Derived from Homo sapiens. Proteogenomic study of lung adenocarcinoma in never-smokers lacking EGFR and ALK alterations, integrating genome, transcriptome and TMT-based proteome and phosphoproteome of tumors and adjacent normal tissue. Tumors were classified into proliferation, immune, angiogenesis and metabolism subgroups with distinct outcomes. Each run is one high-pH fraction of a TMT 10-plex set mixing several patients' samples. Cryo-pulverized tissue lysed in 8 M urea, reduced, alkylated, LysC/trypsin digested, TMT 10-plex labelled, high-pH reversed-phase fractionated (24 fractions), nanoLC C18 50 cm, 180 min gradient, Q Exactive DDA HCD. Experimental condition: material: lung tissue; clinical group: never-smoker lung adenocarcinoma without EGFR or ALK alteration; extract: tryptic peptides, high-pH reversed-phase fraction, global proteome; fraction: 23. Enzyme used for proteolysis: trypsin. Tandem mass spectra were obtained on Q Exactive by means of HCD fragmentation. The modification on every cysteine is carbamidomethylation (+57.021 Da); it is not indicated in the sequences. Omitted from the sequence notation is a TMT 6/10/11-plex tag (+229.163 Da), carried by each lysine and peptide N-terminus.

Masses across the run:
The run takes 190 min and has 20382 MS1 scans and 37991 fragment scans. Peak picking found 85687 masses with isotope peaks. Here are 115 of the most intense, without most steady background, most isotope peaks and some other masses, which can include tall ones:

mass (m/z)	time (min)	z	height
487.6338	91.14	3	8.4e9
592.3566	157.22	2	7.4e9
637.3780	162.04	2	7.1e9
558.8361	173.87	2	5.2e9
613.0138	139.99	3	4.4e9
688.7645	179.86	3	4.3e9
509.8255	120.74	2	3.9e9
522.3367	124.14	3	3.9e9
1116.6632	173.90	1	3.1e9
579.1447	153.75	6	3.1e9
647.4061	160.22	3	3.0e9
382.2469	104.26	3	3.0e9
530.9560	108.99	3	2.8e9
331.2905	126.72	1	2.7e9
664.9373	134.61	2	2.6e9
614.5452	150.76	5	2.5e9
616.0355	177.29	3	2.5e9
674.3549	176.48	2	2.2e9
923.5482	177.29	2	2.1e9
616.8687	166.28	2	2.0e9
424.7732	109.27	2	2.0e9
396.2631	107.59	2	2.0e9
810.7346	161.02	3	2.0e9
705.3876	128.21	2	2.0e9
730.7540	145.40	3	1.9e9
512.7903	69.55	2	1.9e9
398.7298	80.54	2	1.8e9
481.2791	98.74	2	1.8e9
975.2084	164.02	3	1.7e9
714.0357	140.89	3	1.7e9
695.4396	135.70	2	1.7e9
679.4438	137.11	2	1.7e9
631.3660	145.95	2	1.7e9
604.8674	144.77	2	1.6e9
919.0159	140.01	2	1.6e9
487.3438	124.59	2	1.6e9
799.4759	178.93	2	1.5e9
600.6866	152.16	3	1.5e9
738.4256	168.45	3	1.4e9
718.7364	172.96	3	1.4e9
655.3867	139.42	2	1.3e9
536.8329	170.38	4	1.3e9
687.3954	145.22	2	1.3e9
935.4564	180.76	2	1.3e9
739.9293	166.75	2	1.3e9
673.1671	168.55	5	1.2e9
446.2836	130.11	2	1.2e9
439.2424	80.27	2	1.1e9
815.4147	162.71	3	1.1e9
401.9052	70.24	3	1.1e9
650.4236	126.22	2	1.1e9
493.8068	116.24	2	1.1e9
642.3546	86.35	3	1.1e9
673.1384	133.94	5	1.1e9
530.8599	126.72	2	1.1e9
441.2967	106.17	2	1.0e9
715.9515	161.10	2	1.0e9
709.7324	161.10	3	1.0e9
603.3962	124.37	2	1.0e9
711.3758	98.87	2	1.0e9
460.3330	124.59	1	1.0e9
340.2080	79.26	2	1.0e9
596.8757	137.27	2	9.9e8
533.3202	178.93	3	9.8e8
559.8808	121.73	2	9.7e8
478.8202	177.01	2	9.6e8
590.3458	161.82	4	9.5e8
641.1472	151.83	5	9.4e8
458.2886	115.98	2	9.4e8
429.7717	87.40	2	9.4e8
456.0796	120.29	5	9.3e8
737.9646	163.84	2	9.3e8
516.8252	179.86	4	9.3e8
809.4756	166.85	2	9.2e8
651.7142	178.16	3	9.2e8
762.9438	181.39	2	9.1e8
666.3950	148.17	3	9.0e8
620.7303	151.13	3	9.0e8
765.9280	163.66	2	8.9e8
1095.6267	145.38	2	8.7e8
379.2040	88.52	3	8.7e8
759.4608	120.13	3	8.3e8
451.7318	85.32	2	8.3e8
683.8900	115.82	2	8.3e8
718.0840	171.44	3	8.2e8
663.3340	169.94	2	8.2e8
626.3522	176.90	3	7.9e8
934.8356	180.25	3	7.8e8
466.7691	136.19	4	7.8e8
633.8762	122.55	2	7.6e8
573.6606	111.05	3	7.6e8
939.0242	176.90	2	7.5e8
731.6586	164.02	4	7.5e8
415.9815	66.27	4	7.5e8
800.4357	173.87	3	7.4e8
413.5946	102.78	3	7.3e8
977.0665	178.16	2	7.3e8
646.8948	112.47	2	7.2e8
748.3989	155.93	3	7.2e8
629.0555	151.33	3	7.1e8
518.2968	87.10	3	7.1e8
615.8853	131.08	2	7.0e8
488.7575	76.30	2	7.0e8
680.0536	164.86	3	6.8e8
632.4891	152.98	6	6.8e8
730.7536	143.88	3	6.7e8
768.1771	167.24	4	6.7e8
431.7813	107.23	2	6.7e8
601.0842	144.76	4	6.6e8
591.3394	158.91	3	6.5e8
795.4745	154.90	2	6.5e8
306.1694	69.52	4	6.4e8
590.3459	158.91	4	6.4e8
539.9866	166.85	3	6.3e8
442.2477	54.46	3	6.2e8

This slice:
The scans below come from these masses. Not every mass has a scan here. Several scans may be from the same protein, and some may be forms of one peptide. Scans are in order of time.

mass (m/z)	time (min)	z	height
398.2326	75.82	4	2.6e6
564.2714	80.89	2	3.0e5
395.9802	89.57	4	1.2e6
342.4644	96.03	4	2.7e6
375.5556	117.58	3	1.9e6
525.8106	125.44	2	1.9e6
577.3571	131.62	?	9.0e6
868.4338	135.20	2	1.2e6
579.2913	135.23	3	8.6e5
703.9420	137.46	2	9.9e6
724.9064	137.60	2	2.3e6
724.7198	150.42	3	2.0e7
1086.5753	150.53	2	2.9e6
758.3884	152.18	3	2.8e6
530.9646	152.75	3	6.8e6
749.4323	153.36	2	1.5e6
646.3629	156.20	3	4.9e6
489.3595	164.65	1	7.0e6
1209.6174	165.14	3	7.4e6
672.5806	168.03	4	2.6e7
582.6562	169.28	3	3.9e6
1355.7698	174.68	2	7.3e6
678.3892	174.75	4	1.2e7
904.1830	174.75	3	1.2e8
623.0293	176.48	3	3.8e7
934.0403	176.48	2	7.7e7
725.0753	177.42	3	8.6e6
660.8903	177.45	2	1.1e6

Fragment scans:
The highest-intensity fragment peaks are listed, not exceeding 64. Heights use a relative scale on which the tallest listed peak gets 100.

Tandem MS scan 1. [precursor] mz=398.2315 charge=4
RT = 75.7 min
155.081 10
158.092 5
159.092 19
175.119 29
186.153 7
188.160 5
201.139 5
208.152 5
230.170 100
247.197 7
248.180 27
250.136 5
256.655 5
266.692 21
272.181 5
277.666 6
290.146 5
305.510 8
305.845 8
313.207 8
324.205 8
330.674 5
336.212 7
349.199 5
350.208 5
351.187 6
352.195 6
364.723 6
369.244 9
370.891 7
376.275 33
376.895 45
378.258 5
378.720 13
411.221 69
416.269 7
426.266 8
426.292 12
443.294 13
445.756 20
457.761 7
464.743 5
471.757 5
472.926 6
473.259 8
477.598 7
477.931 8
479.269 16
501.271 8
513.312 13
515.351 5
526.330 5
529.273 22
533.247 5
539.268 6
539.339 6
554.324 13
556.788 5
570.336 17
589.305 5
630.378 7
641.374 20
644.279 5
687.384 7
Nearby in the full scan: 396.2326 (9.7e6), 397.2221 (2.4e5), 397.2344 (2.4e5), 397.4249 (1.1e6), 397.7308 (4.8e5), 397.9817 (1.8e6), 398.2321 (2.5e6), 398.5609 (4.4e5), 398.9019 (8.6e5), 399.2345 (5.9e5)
Rank 1: RGQQGWDRK via the M+1 peak, 99%
Matched peaks: imm. W at 159.092; whole tag at 230.170; y2++ at 266.692; b3-NH3++ at 277.666; y3++ at 324.205; b4++ at 350.208; y1 at 376.275; b5++ at 378.720; b2-NH3 at 426.266; b2 at 443.294; y5++ at 445.756; b6++ at 471.757; y6-NH3++ at 501.271; y2-NH3 at 515.351; b7++ at 529.273; b3-NH3 at 554.324; y3-NH3 at 630.378

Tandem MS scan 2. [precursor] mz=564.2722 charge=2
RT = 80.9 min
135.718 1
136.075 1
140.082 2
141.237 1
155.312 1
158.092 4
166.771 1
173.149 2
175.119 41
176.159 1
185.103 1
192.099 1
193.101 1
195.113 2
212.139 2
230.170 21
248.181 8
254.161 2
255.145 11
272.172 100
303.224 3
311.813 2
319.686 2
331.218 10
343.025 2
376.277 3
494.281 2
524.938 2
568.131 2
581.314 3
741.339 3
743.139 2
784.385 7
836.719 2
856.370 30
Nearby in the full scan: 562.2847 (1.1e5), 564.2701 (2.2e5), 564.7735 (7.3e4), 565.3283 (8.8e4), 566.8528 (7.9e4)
Rank 1: TYSCDPR, 99%
Matched peaks: imm. Y at 136.075; y1-NH3 at 158.092; y1 at 175.119; whole tag at 230.170; y2-H2O at 254.161; y2-NH3 at 255.145; y2 at 272.172; a1 at 303.224; b1 at 331.218; b2 at 494.281; b3 at 581.314; b4 at 741.339; b5 at 856.370

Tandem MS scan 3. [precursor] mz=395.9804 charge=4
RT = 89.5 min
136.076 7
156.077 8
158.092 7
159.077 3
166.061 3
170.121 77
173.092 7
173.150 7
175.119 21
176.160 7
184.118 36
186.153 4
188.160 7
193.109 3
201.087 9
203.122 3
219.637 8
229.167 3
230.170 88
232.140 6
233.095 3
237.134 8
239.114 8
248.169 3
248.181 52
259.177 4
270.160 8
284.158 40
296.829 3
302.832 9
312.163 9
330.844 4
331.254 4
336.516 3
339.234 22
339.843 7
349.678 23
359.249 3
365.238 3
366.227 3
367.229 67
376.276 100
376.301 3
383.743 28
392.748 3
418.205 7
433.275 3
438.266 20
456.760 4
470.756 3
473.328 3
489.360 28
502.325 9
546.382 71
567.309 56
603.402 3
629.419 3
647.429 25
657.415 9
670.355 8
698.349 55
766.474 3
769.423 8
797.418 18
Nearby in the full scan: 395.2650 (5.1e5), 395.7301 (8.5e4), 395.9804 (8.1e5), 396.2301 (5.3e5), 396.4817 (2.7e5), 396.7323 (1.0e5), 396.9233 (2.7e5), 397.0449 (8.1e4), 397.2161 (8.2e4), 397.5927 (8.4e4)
Rank 1: HAEMVHTGLK, 99%
Matched peaks: int TG at 159.077; int AE-CO at 173.092; b1++ at 184.118; int AE at 201.087; b2++ at 219.637; whole tag at 230.170; int VH at 237.134; int HT at 239.114; b3++ at 284.158; b6+++ at 312.163; a1 at 339.234; b4++ at 349.678; y1-NH3 at 359.249; b1 at 367.229; y1 at 376.276; y5-H2O++ at 383.743; y5++ at 392.748; y6-H2O++ at 433.275; b2 at 438.266; y2 at 489.360; y3 at 546.382; b3 at 567.309; y4-H2O at 629.419; y4 at 647.429; a4 at 670.355; b4 at 698.349; y5-H2O at 766.474; a5 at 769.423; b5 at 797.418

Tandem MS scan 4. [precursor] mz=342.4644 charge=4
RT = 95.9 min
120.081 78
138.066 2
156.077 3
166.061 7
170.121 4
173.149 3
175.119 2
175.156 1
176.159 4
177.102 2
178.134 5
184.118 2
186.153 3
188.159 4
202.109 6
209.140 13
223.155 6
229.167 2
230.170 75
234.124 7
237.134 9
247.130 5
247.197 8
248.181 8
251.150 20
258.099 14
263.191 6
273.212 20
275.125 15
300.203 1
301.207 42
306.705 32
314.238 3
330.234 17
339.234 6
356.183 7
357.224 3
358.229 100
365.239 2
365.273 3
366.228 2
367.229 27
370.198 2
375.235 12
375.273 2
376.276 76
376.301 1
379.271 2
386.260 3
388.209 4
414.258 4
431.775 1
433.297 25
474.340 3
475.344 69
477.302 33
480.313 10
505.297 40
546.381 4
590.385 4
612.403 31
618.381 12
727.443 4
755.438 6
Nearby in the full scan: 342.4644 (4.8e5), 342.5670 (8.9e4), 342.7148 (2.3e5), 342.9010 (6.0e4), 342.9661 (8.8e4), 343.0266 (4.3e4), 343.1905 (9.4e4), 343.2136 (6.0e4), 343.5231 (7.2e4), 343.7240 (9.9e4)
Rank 1: AGFLHHVK, 99%
Matched peaks: imm. F at 120.081; int HV-CO at 209.140; int LH-CO at 223.155; whole tag at 230.170; int HV at 237.134; int HH-CO at 247.130; int LH at 251.150; a1 at 273.212; int HH at 275.125; b1 at 301.207; y3++ at 306.705; a2 at 330.234; b2 at 358.229; y4++ at 375.235; y1 at 376.276; int LHH at 388.209; y5++ at 431.775; y2 at 475.344; a3 at 477.302; b3 at 505.297; a4 at 590.385; y3 at 612.403; b4 at 618.381; a5 at 727.443; b5 at 755.438

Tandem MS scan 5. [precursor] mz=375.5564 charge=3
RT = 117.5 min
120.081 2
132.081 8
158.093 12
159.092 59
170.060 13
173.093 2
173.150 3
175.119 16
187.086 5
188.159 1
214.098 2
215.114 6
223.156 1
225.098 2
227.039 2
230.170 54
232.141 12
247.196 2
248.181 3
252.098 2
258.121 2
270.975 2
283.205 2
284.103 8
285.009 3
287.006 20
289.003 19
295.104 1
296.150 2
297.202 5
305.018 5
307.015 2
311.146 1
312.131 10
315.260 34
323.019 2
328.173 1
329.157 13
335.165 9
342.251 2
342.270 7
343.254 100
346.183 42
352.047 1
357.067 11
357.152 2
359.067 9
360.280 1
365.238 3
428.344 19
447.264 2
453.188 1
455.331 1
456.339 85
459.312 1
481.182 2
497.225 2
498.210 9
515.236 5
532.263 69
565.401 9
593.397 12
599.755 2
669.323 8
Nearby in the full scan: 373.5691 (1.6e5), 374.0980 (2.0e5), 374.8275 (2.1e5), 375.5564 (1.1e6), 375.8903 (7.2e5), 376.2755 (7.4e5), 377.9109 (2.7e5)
Rank 1: LLHWNGR, 99%
Matched peaks: y1-NH3 at 158.093; imm. W at 159.092; y1 at 175.119; y2-NH3 at 215.114; whole tag at 230.170; y2 at 232.141; y4-NH3++ at 258.121; b3++ at 297.202; a1 at 315.260; y3-H2O at 328.173; y3-NH3 at 329.157; y5++ at 335.165; b1 at 343.254; y3 at 346.183; a2 at 428.344; b5++ at 447.264; b2 at 456.339; y4-NH3 at 515.236; y4 at 532.263; a3 at 565.401; b3 at 593.397; y5 at 669.323

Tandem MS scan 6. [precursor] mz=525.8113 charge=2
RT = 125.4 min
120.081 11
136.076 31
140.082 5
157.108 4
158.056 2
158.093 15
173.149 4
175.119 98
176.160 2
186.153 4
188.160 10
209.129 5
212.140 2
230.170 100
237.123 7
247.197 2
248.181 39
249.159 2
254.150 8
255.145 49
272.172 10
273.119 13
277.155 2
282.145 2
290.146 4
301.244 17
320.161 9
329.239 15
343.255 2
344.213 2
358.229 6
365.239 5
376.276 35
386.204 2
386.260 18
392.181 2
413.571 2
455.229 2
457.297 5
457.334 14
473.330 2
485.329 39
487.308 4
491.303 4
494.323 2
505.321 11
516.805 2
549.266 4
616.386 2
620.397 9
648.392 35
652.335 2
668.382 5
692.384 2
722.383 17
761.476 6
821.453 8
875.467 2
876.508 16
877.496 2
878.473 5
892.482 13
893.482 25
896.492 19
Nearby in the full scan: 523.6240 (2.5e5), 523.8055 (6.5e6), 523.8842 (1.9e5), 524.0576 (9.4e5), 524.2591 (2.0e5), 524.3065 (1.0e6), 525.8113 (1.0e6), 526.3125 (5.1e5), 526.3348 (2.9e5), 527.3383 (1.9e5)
Rank 1: VGVYLDR, 99%
Matched peaks: imm. Y at 136.076; y1-H2O at 157.108; y1-NH3 at 158.093; y1 at 175.119; whole tag at 230.170; int YL-CO at 249.159; y2-NH3 at 273.119; int YL at 277.155; y2 at 290.146; a1 at 301.244; int GVY at 320.161; b1 at 329.239; y3-NH3 at 386.204; b2 at 386.260; int YLD at 392.181; a3 at 457.334; b3 at 485.329; p-H2O++ at 516.805; y4-NH3 at 549.266; a4 at 620.397; b4 at 648.392; y6 at 722.383; b5 at 761.476; b6 at 876.508

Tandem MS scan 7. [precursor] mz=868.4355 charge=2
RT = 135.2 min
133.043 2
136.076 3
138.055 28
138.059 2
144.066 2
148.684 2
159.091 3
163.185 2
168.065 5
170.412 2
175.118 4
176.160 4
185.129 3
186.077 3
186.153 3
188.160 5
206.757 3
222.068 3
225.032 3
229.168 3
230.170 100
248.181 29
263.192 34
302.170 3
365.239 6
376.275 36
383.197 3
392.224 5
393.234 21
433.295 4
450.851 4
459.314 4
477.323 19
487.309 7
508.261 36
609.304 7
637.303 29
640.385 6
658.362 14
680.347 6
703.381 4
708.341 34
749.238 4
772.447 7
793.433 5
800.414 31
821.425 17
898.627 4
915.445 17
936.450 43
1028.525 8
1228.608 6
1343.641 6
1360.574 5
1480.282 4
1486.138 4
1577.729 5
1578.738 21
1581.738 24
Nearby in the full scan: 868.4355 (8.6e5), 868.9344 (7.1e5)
Rank 1: YDEAIDCYTK, 99%
Matched peaks: imm. C(cam) at 133.043; imm. Y at 136.076; int AI at 185.129; whole tag at 230.170; a1 at 365.239; y1 at 376.275; b1 at 393.234; y2-H2O at 459.314; y2 at 477.323; b2 at 508.261; a3 at 609.304; b3 at 637.303; y3 at 640.385; a4 at 680.347; b4 at 708.341; a5 at 793.433; y4 at 800.414; b5 at 821.425; y5 at 915.445; b6 at 936.450; y6 at 1028.525; y8 at 1228.608; y9 at 1343.641

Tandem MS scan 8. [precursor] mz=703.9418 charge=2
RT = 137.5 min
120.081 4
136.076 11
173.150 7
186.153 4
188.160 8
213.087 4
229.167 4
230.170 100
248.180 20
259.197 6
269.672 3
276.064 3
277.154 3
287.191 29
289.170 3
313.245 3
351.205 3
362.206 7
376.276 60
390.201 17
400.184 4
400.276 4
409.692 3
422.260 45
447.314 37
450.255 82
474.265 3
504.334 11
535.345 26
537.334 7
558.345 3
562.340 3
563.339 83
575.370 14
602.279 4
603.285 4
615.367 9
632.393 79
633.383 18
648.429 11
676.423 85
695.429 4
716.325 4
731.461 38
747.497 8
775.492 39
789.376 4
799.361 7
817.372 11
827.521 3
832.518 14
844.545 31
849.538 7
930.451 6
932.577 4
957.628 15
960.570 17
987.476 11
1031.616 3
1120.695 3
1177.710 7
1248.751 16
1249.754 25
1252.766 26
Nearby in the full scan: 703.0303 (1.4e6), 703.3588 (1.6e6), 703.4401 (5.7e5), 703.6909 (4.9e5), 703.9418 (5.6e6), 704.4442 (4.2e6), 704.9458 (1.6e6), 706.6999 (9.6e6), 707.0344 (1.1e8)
Rank 1: GYILVGQAK, 99%
Matched peaks: imm. Y at 136.076; whole tag at 230.170; a1 at 259.197; int YI at 277.154; b1 at 287.191; y1 at 376.276; a2 at 422.260; y2 at 447.314; b2 at 450.255; a3 at 535.345; y3-NH3 at 558.345; b3 at 563.339; y3 at 575.370; y4-NH3 at 615.367; y4 at 632.393; a4 at 648.429; b4 at 676.423; p-NH3++ at 695.429; y5 at 731.461; a5 at 747.497; b5 at 775.492; y6-NH3 at 827.521; b6 at 832.518; y6 at 844.545; a7 at 932.577; y7 at 957.628; b7 at 960.570; b8 at 1031.616; y8 at 1120.695

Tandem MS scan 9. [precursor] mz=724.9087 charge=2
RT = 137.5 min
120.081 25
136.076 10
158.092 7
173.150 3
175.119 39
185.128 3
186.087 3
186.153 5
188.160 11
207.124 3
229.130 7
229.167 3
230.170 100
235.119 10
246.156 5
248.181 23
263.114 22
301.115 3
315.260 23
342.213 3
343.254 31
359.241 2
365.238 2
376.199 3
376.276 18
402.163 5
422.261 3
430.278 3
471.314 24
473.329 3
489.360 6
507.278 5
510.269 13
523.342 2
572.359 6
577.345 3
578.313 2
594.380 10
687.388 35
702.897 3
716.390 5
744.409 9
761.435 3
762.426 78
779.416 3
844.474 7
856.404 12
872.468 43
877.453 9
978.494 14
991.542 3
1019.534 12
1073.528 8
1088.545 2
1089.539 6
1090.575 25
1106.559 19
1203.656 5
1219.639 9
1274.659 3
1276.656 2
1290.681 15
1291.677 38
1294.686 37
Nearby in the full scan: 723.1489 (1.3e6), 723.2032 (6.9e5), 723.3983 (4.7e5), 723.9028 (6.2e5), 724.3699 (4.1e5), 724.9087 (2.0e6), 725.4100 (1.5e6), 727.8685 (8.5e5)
Rank 1: LQTDGQFALAR, 99%
Matched peaks: imm. F at 120.081; y1-NH3 at 158.092; y1 at 175.119; int AL at 185.128; int GQ at 186.087; y2-NH3 at 229.130; whole tag at 230.170; y2 at 246.156; int DGQ at 301.115; a1 at 315.260; y3-NH3 at 342.213; b1 at 343.254; y3 at 359.241; int QTDG at 402.163; y4 at 430.278; b2 at 471.314; b3 at 572.359; y5 at 577.345; b4 at 687.388; p-NH3++ at 716.390; b5 at 744.409; y7 at 762.426; a6 at 844.474; b6 at 872.468; y8 at 877.453; y9 at 978.494; a7 at 991.542; b7 at 1019.534; y10-H2O at 1088.545; y10-NH3 at 1089.539; b8 at 1090.575; y10 at 1106.559; b9 at 1203.656

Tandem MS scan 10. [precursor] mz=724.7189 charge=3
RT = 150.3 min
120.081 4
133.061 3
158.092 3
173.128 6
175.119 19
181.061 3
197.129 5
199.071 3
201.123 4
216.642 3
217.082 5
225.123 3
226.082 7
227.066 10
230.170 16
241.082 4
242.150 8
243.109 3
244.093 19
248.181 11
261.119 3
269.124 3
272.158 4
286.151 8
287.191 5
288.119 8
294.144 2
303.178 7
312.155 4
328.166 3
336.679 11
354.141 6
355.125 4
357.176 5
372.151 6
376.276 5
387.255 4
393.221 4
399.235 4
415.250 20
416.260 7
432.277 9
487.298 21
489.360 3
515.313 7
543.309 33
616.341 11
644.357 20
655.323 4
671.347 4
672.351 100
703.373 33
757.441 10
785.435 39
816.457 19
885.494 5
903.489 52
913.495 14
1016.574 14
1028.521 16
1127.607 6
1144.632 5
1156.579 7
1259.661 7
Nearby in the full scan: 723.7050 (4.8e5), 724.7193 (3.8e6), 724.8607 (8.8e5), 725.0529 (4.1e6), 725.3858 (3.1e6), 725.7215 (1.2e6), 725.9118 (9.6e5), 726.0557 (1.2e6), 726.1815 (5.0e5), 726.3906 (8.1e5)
Rank 1: GQQEIQDQLSLSEALQR, 99%
Matched peaks: y1-NH3 at 158.092; int LS-CO at 173.128; y1 at 175.119; int SE-H2O at 199.071; int LS at 201.123; int SE at 217.082; whole tag at 230.170; int IQ at 242.150; int QD at 244.093; y2-NH3 at 286.151; b1 at 287.191; int SEA at 288.119; y2 at 303.178; int IQD at 357.176; int QDQ at 372.151; a2 at 387.255; y3-NH3 at 399.235; b2 at 415.250; y3 at 416.260; y4 at 487.298; a3 at 515.313; b3 at 543.309; y5 at 616.341; a4 at 644.357; b4-NH3 at 655.323; b4 at 672.351; y6 at 703.373; a5 at 757.441; b5 at 785.435; y7 at 816.457; a6 at 885.494; y8 at 903.489; b6 at 913.495; y9 at 1016.574; b7 at 1028.521; y10-NH3 at 1127.607; y10 at 1144.632; b8 at 1156.579; y11 at 1259.661

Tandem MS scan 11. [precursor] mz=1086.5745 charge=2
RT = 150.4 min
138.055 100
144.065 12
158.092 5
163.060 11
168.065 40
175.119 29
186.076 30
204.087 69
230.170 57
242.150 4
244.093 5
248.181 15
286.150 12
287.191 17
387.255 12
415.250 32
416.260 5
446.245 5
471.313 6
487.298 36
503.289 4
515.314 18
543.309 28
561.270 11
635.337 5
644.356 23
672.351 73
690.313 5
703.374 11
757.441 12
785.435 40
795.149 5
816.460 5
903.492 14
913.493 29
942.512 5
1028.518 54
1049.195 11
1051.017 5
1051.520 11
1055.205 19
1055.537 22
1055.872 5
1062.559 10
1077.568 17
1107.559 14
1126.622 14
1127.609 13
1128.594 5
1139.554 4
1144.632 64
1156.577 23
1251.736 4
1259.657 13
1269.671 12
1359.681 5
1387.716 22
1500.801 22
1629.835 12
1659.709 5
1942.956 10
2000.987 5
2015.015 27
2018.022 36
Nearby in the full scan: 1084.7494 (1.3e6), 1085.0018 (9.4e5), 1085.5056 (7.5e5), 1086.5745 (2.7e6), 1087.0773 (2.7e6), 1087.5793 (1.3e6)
Same neutral mass as scan 10, in a different charge state and at about the same time. The peaks in common include that scan's y1, y3, y4, y6, y7, y8, y10 and y11.
Rank 1: GQQEIQDQLSLSEALQR, 99%
Matched peaks: y1-NH3 at 158.092; y1 at 175.119; whole tag at 230.170; int IQ at 242.150; int QD at 244.093; y2-NH3 at 286.150; b1 at 287.191; a2 at 387.255; b2 at 415.250; y3 at 416.260; y4 at 487.298; a3 at 515.314; b3 at 543.309; a4 at 644.356; b4 at 672.351; y6 at 703.374; a5 at 757.441; b5 at 785.435; y7 at 816.460; y8 at 903.492; b6 at 913.493; b7 at 1028.518; p-H2O++ at 1077.568; y10-H2O at 1126.622; y10-NH3 at 1127.609; b8-NH3 at 1139.554; y10 at 1144.632; b8 at 1156.577; y11 at 1259.657; b9 at 1269.671; y12 at 1387.716; y13 at 1500.801; y14 at 1629.835

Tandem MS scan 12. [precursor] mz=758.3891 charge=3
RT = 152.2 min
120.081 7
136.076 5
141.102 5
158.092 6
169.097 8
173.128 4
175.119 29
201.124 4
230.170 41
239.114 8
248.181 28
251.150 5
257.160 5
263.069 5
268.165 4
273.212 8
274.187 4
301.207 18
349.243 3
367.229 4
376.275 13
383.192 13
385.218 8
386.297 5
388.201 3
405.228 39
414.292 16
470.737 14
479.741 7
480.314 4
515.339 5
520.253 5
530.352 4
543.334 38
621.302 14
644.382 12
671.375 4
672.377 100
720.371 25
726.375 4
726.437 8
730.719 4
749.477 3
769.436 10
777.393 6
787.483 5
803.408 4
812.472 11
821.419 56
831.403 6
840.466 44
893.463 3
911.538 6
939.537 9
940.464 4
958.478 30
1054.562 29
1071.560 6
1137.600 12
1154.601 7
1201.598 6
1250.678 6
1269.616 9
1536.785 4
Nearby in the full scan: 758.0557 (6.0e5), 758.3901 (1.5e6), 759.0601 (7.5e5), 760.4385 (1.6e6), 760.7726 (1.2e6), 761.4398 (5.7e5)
Rank 1: ALEEPAVDM[Oxidation]LHTVTDMVR via the M+1 peak, 99%
Matched peaks: int PA-CO at 141.102; y1-NH3 at 158.092; int PA at 169.097; int TV-CO at 173.128; y1 at 175.119; int TV at 201.124; whole tag at 230.170; int HT at 239.114; int LH at 251.150; y2-NH3 at 257.160; int DM[Oxidation] at 263.069; int PAV at 268.165; a1 at 273.212; y2 at 274.187; b1 at 301.207; int PAVD at 383.192; a2 at 386.297; y3-NH3 at 388.201; y3 at 405.228; b2 at 414.292; y8-H2O++ at 470.737; y8++ at 479.741; a3 at 515.339; y4 at 520.253; b3 at 543.334; y5 at 621.302; a4 at 644.382; b4 at 672.377; y6 at 720.371; b11++ at 726.375; b5 at 769.436; y7-H2O at 803.408; a6 at 812.472; y7 at 821.419; b6 at 840.466; a7 at 911.538; b7 at 939.537; y8-H2O at 940.464; y8 at 958.478; b8 at 1054.562; y9 at 1071.560; b9-CH4SO at 1137.600; y10-CH4SO at 1154.601; b9 at 1201.598; b10-CH4SO at 1250.678; y14-CH4SO at 1536.785

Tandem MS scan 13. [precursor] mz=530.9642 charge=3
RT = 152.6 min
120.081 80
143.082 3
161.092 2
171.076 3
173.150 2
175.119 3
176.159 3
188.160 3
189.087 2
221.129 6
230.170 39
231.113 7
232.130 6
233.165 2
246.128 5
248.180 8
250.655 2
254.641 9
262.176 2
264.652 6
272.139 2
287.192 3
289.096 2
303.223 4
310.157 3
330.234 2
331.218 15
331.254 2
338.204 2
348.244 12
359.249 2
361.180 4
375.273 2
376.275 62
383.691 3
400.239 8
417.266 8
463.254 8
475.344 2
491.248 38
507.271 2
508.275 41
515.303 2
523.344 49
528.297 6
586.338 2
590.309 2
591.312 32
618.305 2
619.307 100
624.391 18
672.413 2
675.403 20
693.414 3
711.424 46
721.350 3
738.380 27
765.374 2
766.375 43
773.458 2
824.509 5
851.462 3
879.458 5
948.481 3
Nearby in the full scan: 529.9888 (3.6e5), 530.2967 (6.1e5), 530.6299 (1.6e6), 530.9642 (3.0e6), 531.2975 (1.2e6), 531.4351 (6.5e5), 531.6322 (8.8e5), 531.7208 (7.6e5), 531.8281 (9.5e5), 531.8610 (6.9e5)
Rank 1: no peptide assigned

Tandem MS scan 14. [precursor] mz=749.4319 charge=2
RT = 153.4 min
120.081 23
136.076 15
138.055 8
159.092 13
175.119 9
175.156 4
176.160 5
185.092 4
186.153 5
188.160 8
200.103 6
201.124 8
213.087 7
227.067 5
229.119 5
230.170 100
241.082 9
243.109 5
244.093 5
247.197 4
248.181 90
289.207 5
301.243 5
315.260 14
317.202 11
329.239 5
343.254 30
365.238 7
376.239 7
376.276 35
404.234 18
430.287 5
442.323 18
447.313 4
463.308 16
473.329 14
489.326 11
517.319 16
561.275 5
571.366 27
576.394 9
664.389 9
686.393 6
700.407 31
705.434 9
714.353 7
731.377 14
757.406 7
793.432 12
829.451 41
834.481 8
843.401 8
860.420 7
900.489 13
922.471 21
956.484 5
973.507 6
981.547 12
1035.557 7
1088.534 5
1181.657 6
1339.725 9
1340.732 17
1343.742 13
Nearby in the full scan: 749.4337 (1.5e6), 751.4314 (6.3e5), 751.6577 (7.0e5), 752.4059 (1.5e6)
Rank 1: SSIFEEISK, 99%
Matched peaks: imm. F at 120.081; whole tag at 230.170; a1 at 289.207; b1 at 317.202; a2 at 376.239; y1 at 376.276; b2 at 404.234; y2 at 463.308; a3 at 489.326; b3 at 517.319; y3 at 576.394; b4 at 664.389; y4 at 705.434; b5 at 793.432; y5 at 834.481; b6 at 922.471; y6 at 981.547; b7 at 1035.557; y8 at 1181.657

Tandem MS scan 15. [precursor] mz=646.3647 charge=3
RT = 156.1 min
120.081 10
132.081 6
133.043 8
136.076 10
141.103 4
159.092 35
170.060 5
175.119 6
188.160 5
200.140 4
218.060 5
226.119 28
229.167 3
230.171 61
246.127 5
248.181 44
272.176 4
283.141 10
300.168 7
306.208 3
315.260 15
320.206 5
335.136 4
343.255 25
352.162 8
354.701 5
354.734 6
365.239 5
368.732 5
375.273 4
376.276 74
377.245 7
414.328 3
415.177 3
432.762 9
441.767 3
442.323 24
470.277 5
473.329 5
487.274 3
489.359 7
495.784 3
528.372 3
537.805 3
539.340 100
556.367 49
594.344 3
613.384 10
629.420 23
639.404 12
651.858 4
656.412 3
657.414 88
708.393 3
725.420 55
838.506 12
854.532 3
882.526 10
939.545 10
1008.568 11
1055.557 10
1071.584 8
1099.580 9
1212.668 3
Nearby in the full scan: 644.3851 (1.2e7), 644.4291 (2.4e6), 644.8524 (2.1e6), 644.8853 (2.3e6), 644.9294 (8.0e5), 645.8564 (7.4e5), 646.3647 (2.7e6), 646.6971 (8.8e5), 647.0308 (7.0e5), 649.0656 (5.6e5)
Rank 1: IVNTPQGCLWYK, 99%
Matched peaks: imm. C(cam) at 133.043; imm. Y at 136.076; imm. W at 159.092; int GC at 218.060; int PQ at 226.119; whole tag at 230.171; int PQG at 283.141; a1 at 315.260; b1 at 343.255; y3-NH3++ at 354.701; y1 at 376.276; a2 at 414.328; b2 at 442.323; a3 at 528.372; y2 at 539.340; b3 at 556.367; a4 at 629.420; b4-H2O at 639.404; b4 at 657.414; y3-NH3 at 708.393; y3 at 725.420; y4 at 838.506; a6 at 854.532; b6 at 882.526; b7 at 939.545; y6 at 1055.557; a8 at 1071.584; b8 at 1099.580; b9 at 1212.668

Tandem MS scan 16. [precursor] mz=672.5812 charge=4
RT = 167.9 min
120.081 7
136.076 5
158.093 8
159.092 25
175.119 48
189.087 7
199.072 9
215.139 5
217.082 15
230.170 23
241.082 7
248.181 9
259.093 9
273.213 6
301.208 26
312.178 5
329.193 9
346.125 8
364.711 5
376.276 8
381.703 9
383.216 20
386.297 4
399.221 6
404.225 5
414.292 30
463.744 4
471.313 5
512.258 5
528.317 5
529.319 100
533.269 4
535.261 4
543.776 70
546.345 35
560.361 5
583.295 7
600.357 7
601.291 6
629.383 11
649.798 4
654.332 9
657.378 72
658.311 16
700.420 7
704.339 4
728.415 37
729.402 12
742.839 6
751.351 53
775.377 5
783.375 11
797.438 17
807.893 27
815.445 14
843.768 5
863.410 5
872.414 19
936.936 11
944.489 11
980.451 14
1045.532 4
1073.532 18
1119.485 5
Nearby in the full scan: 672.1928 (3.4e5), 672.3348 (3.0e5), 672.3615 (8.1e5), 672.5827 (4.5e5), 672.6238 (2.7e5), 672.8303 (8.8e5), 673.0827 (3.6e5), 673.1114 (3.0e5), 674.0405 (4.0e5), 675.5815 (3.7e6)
Rank 1: ALDQASEEIWNDFREAAEAHR, 99%
Matched peaks: imm. F at 120.081; y1-NH3 at 158.093; imm. W at 159.092; y1 at 175.119; int SE-CO at 189.087; int SE-H2O at 199.072; int SE at 217.082; whole tag at 230.170; int EE-H2O at 241.082; int EE at 259.093; a1 at 273.213; b1 at 301.208; y2 at 312.178; int SEE at 346.125; y3 at 383.216; a2 at 386.297; b2 at 414.292; y4 at 512.258; b3 at 529.319; y9-NH3++ at 535.261; y9++ at 543.776; y5 at 583.295; y10++ at 601.291; a4 at 629.383; y11-NH3++ at 649.798; y6 at 654.332; b4 at 657.378; y11++ at 658.311; a5 at 700.420; b5 at 728.415; y12-NH3++ at 742.839; y12++ at 751.351; y7 at 783.375; b6-H2O at 797.438; y13++ at 807.893; b6 at 815.445; y14-H2O++ at 863.410; y14++ at 872.414; y15++ at 936.936; b7 at 944.489; y16++ at 980.451; a8 at 1045.532; b8 at 1073.532

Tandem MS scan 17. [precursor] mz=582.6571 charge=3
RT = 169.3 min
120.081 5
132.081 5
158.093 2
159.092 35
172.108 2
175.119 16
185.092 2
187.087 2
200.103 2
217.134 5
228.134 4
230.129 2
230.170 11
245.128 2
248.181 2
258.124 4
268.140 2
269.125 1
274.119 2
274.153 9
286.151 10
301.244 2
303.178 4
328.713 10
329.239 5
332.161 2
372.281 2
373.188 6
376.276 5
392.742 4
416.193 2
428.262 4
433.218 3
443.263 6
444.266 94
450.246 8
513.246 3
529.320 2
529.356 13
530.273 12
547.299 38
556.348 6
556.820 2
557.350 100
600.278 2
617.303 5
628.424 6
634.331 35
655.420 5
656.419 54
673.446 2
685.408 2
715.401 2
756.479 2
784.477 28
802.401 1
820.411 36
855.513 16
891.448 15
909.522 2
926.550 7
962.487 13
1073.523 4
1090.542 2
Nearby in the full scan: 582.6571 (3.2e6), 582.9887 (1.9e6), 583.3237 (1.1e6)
Rank 1: VDIVQAAWSPFQR, 99%
Matched peaks: imm. F at 120.081; y1-NH3 at 158.093; imm. W at 159.092; int QA-CO at 172.108; y1 at 175.119; int SP at 185.092; int QA at 200.103; int PF-CO at 217.134; int VQ at 228.134; int AW-CO at 230.129; whole tag at 230.170; int PF at 245.128; int AW at 258.124; int WS at 274.119; y4++ at 274.153; y2-NH3 at 286.151; a1 at 301.244; y2 at 303.178; b1 at 329.239; int SPF at 332.161; int PFQ at 373.188; int AAWS at 416.193; y3-NH3 at 433.218; b2 at 444.266; y3 at 450.246; a3 at 529.356; y4-NH3 at 530.273; y4 at 547.299; b3 at 557.350; y5-NH3 at 617.303; a4 at 628.424; y5 at 634.331; b4 at 656.419; a5 at 756.479; b5 at 784.477; y6-H2O at 802.401; y6 at 820.411; b6 at 855.513; y7 at 891.448; b7-NH3 at 909.522; b7 at 926.550; y8 at 962.487; y9-NH3 at 1073.523; y9 at 1090.542

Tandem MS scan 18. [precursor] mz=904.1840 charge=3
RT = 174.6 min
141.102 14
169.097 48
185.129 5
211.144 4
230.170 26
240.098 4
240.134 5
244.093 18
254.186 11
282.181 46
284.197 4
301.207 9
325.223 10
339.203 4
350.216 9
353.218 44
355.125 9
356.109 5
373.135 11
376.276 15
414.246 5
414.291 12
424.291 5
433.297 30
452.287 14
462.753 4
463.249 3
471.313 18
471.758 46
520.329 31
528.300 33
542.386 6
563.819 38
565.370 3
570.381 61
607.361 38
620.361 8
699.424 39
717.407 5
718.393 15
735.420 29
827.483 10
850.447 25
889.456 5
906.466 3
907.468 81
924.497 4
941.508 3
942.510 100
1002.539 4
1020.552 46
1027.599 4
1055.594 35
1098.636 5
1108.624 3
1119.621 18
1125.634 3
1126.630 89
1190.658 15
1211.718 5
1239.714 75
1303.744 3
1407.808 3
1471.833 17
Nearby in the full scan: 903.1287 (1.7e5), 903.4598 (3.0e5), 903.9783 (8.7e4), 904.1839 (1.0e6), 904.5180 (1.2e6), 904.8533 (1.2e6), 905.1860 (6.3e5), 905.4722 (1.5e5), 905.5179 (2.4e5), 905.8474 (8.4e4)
Rank 1: ALGVEQDLALPAIAVIGDQSSGK, 99%
Matched peaks: int PA-CO at 141.102; int PA at 169.097; int LA at 185.129; int LP at 211.144; whole tag at 230.170; int QD at 244.093; int ALP at 282.181; int IAV at 284.197; b1 at 301.207; int ALPA at 353.218; int EQD-H2O at 355.125; int EQD at 373.135; y1 at 376.276; b2 at 414.291; y2 at 433.297; int PAIAV at 452.287; b3 at 471.313; y3 at 520.329; a4 at 542.386; int PAIAVI at 565.370; b4 at 570.381; y4 at 607.361; b5 at 699.424; y5-H2O at 717.407; y5-NH3 at 718.393; y5 at 735.420; b6 at 827.483; y6 at 850.447; y7-H2O at 889.456; y7 at 907.468; b7-H2O at 924.497; b7 at 942.510; y8-H2O at 1002.539; y8 at 1020.552; a8 at 1027.599; b8 at 1055.594; a9 at 1098.636; b9-H2O at 1108.624; y9 at 1119.621; b9 at 1126.630; y10 at 1190.658; a10 at 1211.718; b10 at 1239.714; y11 at 1303.744; b12 at 1407.808; y13 at 1471.833

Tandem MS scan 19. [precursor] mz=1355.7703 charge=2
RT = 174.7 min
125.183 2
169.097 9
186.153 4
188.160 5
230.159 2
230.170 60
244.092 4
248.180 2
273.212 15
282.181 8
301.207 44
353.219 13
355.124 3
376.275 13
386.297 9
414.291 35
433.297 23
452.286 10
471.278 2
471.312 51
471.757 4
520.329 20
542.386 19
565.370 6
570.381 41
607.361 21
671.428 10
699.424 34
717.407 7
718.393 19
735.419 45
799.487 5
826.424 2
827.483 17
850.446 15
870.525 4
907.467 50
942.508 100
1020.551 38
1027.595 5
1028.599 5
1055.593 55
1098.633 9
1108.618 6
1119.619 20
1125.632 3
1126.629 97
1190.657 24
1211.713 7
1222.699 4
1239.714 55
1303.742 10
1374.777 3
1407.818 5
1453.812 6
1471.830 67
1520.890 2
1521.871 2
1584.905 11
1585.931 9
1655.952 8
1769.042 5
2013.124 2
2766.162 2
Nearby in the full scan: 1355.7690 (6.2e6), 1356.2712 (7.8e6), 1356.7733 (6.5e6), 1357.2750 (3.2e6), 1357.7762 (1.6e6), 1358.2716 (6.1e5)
Same neutral mass as scan 18, in a different charge state and at about the same time. Shared peaks include that scan's y5, y6, y7, y8, y9, y10, y11 and y13.
Rank 1: ALGVEQDLALPAIAVIGDQSSGK, 99%
Matched peaks: int PA at 169.097; whole tag at 230.170; int QD at 244.092; a1 at 273.212; int ALP at 282.181; b1 at 301.207; int ALPA at 353.219; y1 at 376.275; a2 at 386.297; b2 at 414.291; y2 at 433.297; int PAIAV at 452.286; b3 at 471.312; y3 at 520.329; a4 at 542.386; int PAIAVI at 565.370; b4 at 570.381; y4 at 607.361; a5 at 671.428; b5 at 699.424; y5-H2O at 717.407; y5-NH3 at 718.393; y5 at 735.419; a6 at 799.487; b6 at 827.483; y6 at 850.446; y7 at 907.467; b7 at 942.508; y8 at 1020.551; a8 at 1027.595; a8 M+1 at 1028.599; b8 at 1055.593; a9 at 1098.633; b9-H2O at 1108.618; y9 at 1119.619; b9 at 1126.629; y10 at 1190.657; a10 at 1211.713; b10 at 1239.714; y11 at 1303.742; y12 at 1374.777; y13-H2O at 1453.812; y13 at 1471.830; b13 at 1520.890; y14 at 1584.905; y15 at 1655.952; y16 at 1769.042

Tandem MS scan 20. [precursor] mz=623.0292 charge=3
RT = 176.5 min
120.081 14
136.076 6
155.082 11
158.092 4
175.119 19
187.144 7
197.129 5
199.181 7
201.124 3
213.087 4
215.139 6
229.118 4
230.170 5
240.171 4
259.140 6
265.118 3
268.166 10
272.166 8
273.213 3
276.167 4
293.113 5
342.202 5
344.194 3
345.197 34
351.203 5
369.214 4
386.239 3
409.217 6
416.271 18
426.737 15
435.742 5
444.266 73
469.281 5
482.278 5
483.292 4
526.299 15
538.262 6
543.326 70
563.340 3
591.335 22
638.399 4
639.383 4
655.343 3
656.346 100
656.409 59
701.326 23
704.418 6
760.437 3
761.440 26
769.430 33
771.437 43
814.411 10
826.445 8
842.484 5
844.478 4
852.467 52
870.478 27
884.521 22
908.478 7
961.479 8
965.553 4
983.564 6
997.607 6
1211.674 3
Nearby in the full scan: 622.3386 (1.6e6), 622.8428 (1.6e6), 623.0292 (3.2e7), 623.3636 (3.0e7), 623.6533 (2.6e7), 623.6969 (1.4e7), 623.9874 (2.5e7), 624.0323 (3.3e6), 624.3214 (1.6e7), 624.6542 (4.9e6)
Rank 1: DVPDLTLIDLPGITR, 99%
Matched peaks: int PG at 155.082; y1-NH3 at 158.092; y1 at 175.119; int LT-CO at 187.144; int VP at 197.129; int DL-CO at 201.124; int PD at 213.087; int LT at 215.139; int DL at 229.118; whole tag at 230.170; y2-NH3 at 259.140; int LPG at 268.166; y5++ at 272.166; y2 at 276.167; int LID at 342.202; b1 at 345.197; int PGIT at 369.214; a2 at 416.271; b2 at 444.266; y5-NH3 at 526.299; y5 at 543.326; y6-H2O at 638.399; y6-NH3 at 639.383; b4 at 656.346; y6 at 656.409; b5 at 769.430; y7 at 771.437; a6 at 842.484; b6-H2O at 852.467; b6 at 870.478; y8 at 884.521; b7-H2O at 965.553; b7 at 983.564; y9 at 997.607; b9 at 1211.674

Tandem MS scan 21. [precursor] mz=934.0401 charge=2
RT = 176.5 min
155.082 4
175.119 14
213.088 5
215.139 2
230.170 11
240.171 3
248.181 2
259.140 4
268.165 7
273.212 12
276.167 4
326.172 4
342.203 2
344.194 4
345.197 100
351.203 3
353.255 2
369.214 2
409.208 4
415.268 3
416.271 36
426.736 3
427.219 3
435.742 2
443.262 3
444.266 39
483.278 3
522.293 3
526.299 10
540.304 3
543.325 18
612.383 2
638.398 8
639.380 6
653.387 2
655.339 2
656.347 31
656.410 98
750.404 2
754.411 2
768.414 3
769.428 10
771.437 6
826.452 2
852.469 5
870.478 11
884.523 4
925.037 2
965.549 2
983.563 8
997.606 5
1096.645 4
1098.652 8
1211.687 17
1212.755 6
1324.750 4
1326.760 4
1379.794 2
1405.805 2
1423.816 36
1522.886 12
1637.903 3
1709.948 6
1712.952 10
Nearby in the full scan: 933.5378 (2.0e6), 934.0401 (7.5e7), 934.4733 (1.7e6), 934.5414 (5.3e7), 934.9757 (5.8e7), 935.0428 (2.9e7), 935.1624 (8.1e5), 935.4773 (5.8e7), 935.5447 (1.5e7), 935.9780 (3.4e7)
The same neutral mass as scan 20, at another charge and at about the same time. Shared peaks include that scan's b7, y1, y2, y5, y6, y7, y8 and y9.
Rank 1: DVPDLTLIDLPGITR, 99%
Matched peaks: int PG at 155.082; y1 at 175.119; int PD at 213.088; int LT at 215.139; whole tag at 230.170; y2-NH3 at 259.140; int LPG at 268.165; y2 at 276.167; int PDL at 326.172; int LID at 342.203; b1 at 345.197; int PGIT at 369.214; a2 at 416.271; int PDLT at 427.219; b2 at 444.266; y5-NH3 at 526.299; int PDLTL at 540.304; y5 at 543.325; y6-H2O at 638.398; y6-NH3 at 639.380; int PDLTLI at 653.387; b4 at 656.347; y6 at 656.410; y7-NH3 at 754.411; b5 at 769.428; y7 at 771.437; b6-H2O at 852.469; b6 at 870.478; y8 at 884.523; p-H2O++ at 925.037; b7-H2O at 965.549; b7 at 983.563; y9 at 997.606; b8 at 1096.645; y10 at 1098.652; b10 at 1324.750; y12 at 1326.760; y13-H2O at 1405.805; y13 at 1423.816; y14 at 1522.886

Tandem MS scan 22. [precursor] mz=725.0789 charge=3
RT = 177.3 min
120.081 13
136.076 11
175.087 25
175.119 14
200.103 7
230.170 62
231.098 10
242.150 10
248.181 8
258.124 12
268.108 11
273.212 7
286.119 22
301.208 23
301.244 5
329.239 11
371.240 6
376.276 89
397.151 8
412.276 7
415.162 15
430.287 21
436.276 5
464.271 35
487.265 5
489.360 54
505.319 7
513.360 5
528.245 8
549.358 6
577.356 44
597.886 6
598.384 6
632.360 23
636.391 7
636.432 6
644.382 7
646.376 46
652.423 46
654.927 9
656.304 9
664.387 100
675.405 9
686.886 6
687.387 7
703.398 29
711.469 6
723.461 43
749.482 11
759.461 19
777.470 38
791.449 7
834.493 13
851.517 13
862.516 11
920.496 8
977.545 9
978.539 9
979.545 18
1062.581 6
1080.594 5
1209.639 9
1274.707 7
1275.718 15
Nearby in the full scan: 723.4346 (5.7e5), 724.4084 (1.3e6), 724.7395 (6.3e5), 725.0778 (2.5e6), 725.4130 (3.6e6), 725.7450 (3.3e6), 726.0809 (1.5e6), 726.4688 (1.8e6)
Rank 1: AYLSIW[Oxidation]TELQAYIK, 90%
Matched peaks: imm. Y at 136.076; int QA at 200.103; whole tag at 230.170; int TE at 231.098; int LQ at 242.150; a1 at 273.212; b1 at 301.208; y1 at 376.276; a2 at 436.276; b2 at 464.271; y2 at 489.360; a3 at 549.358; b3 at 577.356; a4 at 636.391; b4-H2O at 646.376; y3 at 652.423; b4 at 664.387; y4 at 723.461; b5-H2O at 759.461; b5 at 777.470; y5-NH3 at 834.493; y5 at 851.517; b6 at 979.545; b7-H2O at 1062.581; b7 at 1080.594; b8 at 1209.639

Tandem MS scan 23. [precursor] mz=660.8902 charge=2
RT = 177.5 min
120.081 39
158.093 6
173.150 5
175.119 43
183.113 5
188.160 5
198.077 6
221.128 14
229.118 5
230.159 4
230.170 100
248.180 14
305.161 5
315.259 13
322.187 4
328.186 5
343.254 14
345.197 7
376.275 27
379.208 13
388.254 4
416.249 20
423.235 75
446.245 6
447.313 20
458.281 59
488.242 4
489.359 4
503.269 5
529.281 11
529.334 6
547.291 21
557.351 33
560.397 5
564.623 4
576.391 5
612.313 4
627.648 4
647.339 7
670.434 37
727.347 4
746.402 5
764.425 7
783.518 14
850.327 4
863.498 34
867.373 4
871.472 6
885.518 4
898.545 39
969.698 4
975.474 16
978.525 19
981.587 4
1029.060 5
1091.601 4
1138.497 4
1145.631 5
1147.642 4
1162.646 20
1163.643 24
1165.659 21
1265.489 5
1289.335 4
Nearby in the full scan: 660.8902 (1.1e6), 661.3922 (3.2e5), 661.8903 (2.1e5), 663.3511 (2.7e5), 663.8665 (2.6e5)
Rank 1: IDVLLDTFR, 99%
Matched peaks: imm. F at 120.081; y1-NH3 at 158.093; y1 at 175.119; int LD at 229.118; whole tag at 230.170; y2-NH3 at 305.161; a1 at 315.259; y2 at 322.187; int DVL at 328.186; b1 at 343.254; y3 at 423.235; b2 at 458.281; b3 at 557.351; b4 at 670.434; y6 at 764.425; b5 at 783.518; y7 at 863.498; b6 at 898.545; y8 at 978.525; b7-H2O at 981.587

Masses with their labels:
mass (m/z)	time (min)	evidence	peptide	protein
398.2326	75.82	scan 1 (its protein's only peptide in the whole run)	RGQQGWDRK via the M+1 peak	CIT (rests on one peptide)
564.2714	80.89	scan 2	TYSCDPR	C4BPA
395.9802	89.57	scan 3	HAEMVHTGLK	CAP1
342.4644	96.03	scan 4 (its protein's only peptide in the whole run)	AGFLHHVK	ANKLE2 (rests on one peptide)
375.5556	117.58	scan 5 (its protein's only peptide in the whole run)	LLHWNGR	GLT8D2 (rests on one peptide)
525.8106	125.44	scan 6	VGVYLDR	TRIM4
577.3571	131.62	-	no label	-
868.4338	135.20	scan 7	YDEAIDCYTK	RPAP3
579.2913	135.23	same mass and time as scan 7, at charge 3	YDEAIDCYTK	RPAP3
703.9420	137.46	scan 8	GYILVGQAK	C4BPA
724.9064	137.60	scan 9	LQTDGQFALAR	SPG11
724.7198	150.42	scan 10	GQQEIQDQLSLSEALQR	MX1
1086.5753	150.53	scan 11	GQQEIQDQLSLSEALQR	MX1
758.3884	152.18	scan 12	ALEEPAVDM[Oxidation]LHTVTDMVR via the M+1 peak	MX1
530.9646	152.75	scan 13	no label	-
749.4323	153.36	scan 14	SSIFEEISK	SPG11
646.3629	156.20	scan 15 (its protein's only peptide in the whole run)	IVNTPQGCLWYK	NRDC (rests on one peptide)
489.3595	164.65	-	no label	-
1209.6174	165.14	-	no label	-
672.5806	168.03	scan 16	ALDQASEEIWNDFREAAEAHR	METAP2
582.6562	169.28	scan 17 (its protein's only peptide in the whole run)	VDIVQAAWSPFQR	GGCX (rests on one peptide)
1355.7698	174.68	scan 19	ALGVEQDLALPAIAVIGDQSSGK	MX1 (or a close relative)
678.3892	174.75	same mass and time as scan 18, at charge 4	ALGVEQDLALPAIAVIGDQSSGK	MX1 (or a close relative)
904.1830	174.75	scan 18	ALGVEQDLALPAIAVIGDQSSGK	MX1 (or a close relative)
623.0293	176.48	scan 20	DVPDLTLIDLPGITR	MX1
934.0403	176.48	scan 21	DVPDLTLIDLPGITR	MX1
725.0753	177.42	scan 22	AYLSIW[Oxidation]TELQAYIK	CAP1
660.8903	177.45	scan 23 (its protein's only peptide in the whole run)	IDVLLDTFR	ASCC1 (rests on one peptide)

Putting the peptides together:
- Scans 2 and 8: 2 peptides of C4b-binding protein alpha chain (C4BPA, P04003). These scans cover residues 200-206 and 457-465 of its 597 residues.
- Scans 3 and 22: 2 peptides of Adenylyl cyclase-associated protein 1 (CAP1, Q01518). These scans cover residues 72-81 and 185-198 of its 475 residues.
- Scans 9 and 14: 2 peptides of Spatacsin (SPG11, Q96JI7). These scans cover residues 1680-1690 and 2375-2383 of its 2443 residues.
- Scans 10, 11, 12, 18, 19, 20 and 21: 4 peptides of Interferon-induced GTP-binding protein Mx1 (MX1, P20591). These scans cover residues 61-83, 170-184, 282-298 and 464-481 of its 662 residues. 1 of the peptides could also come from a close relative.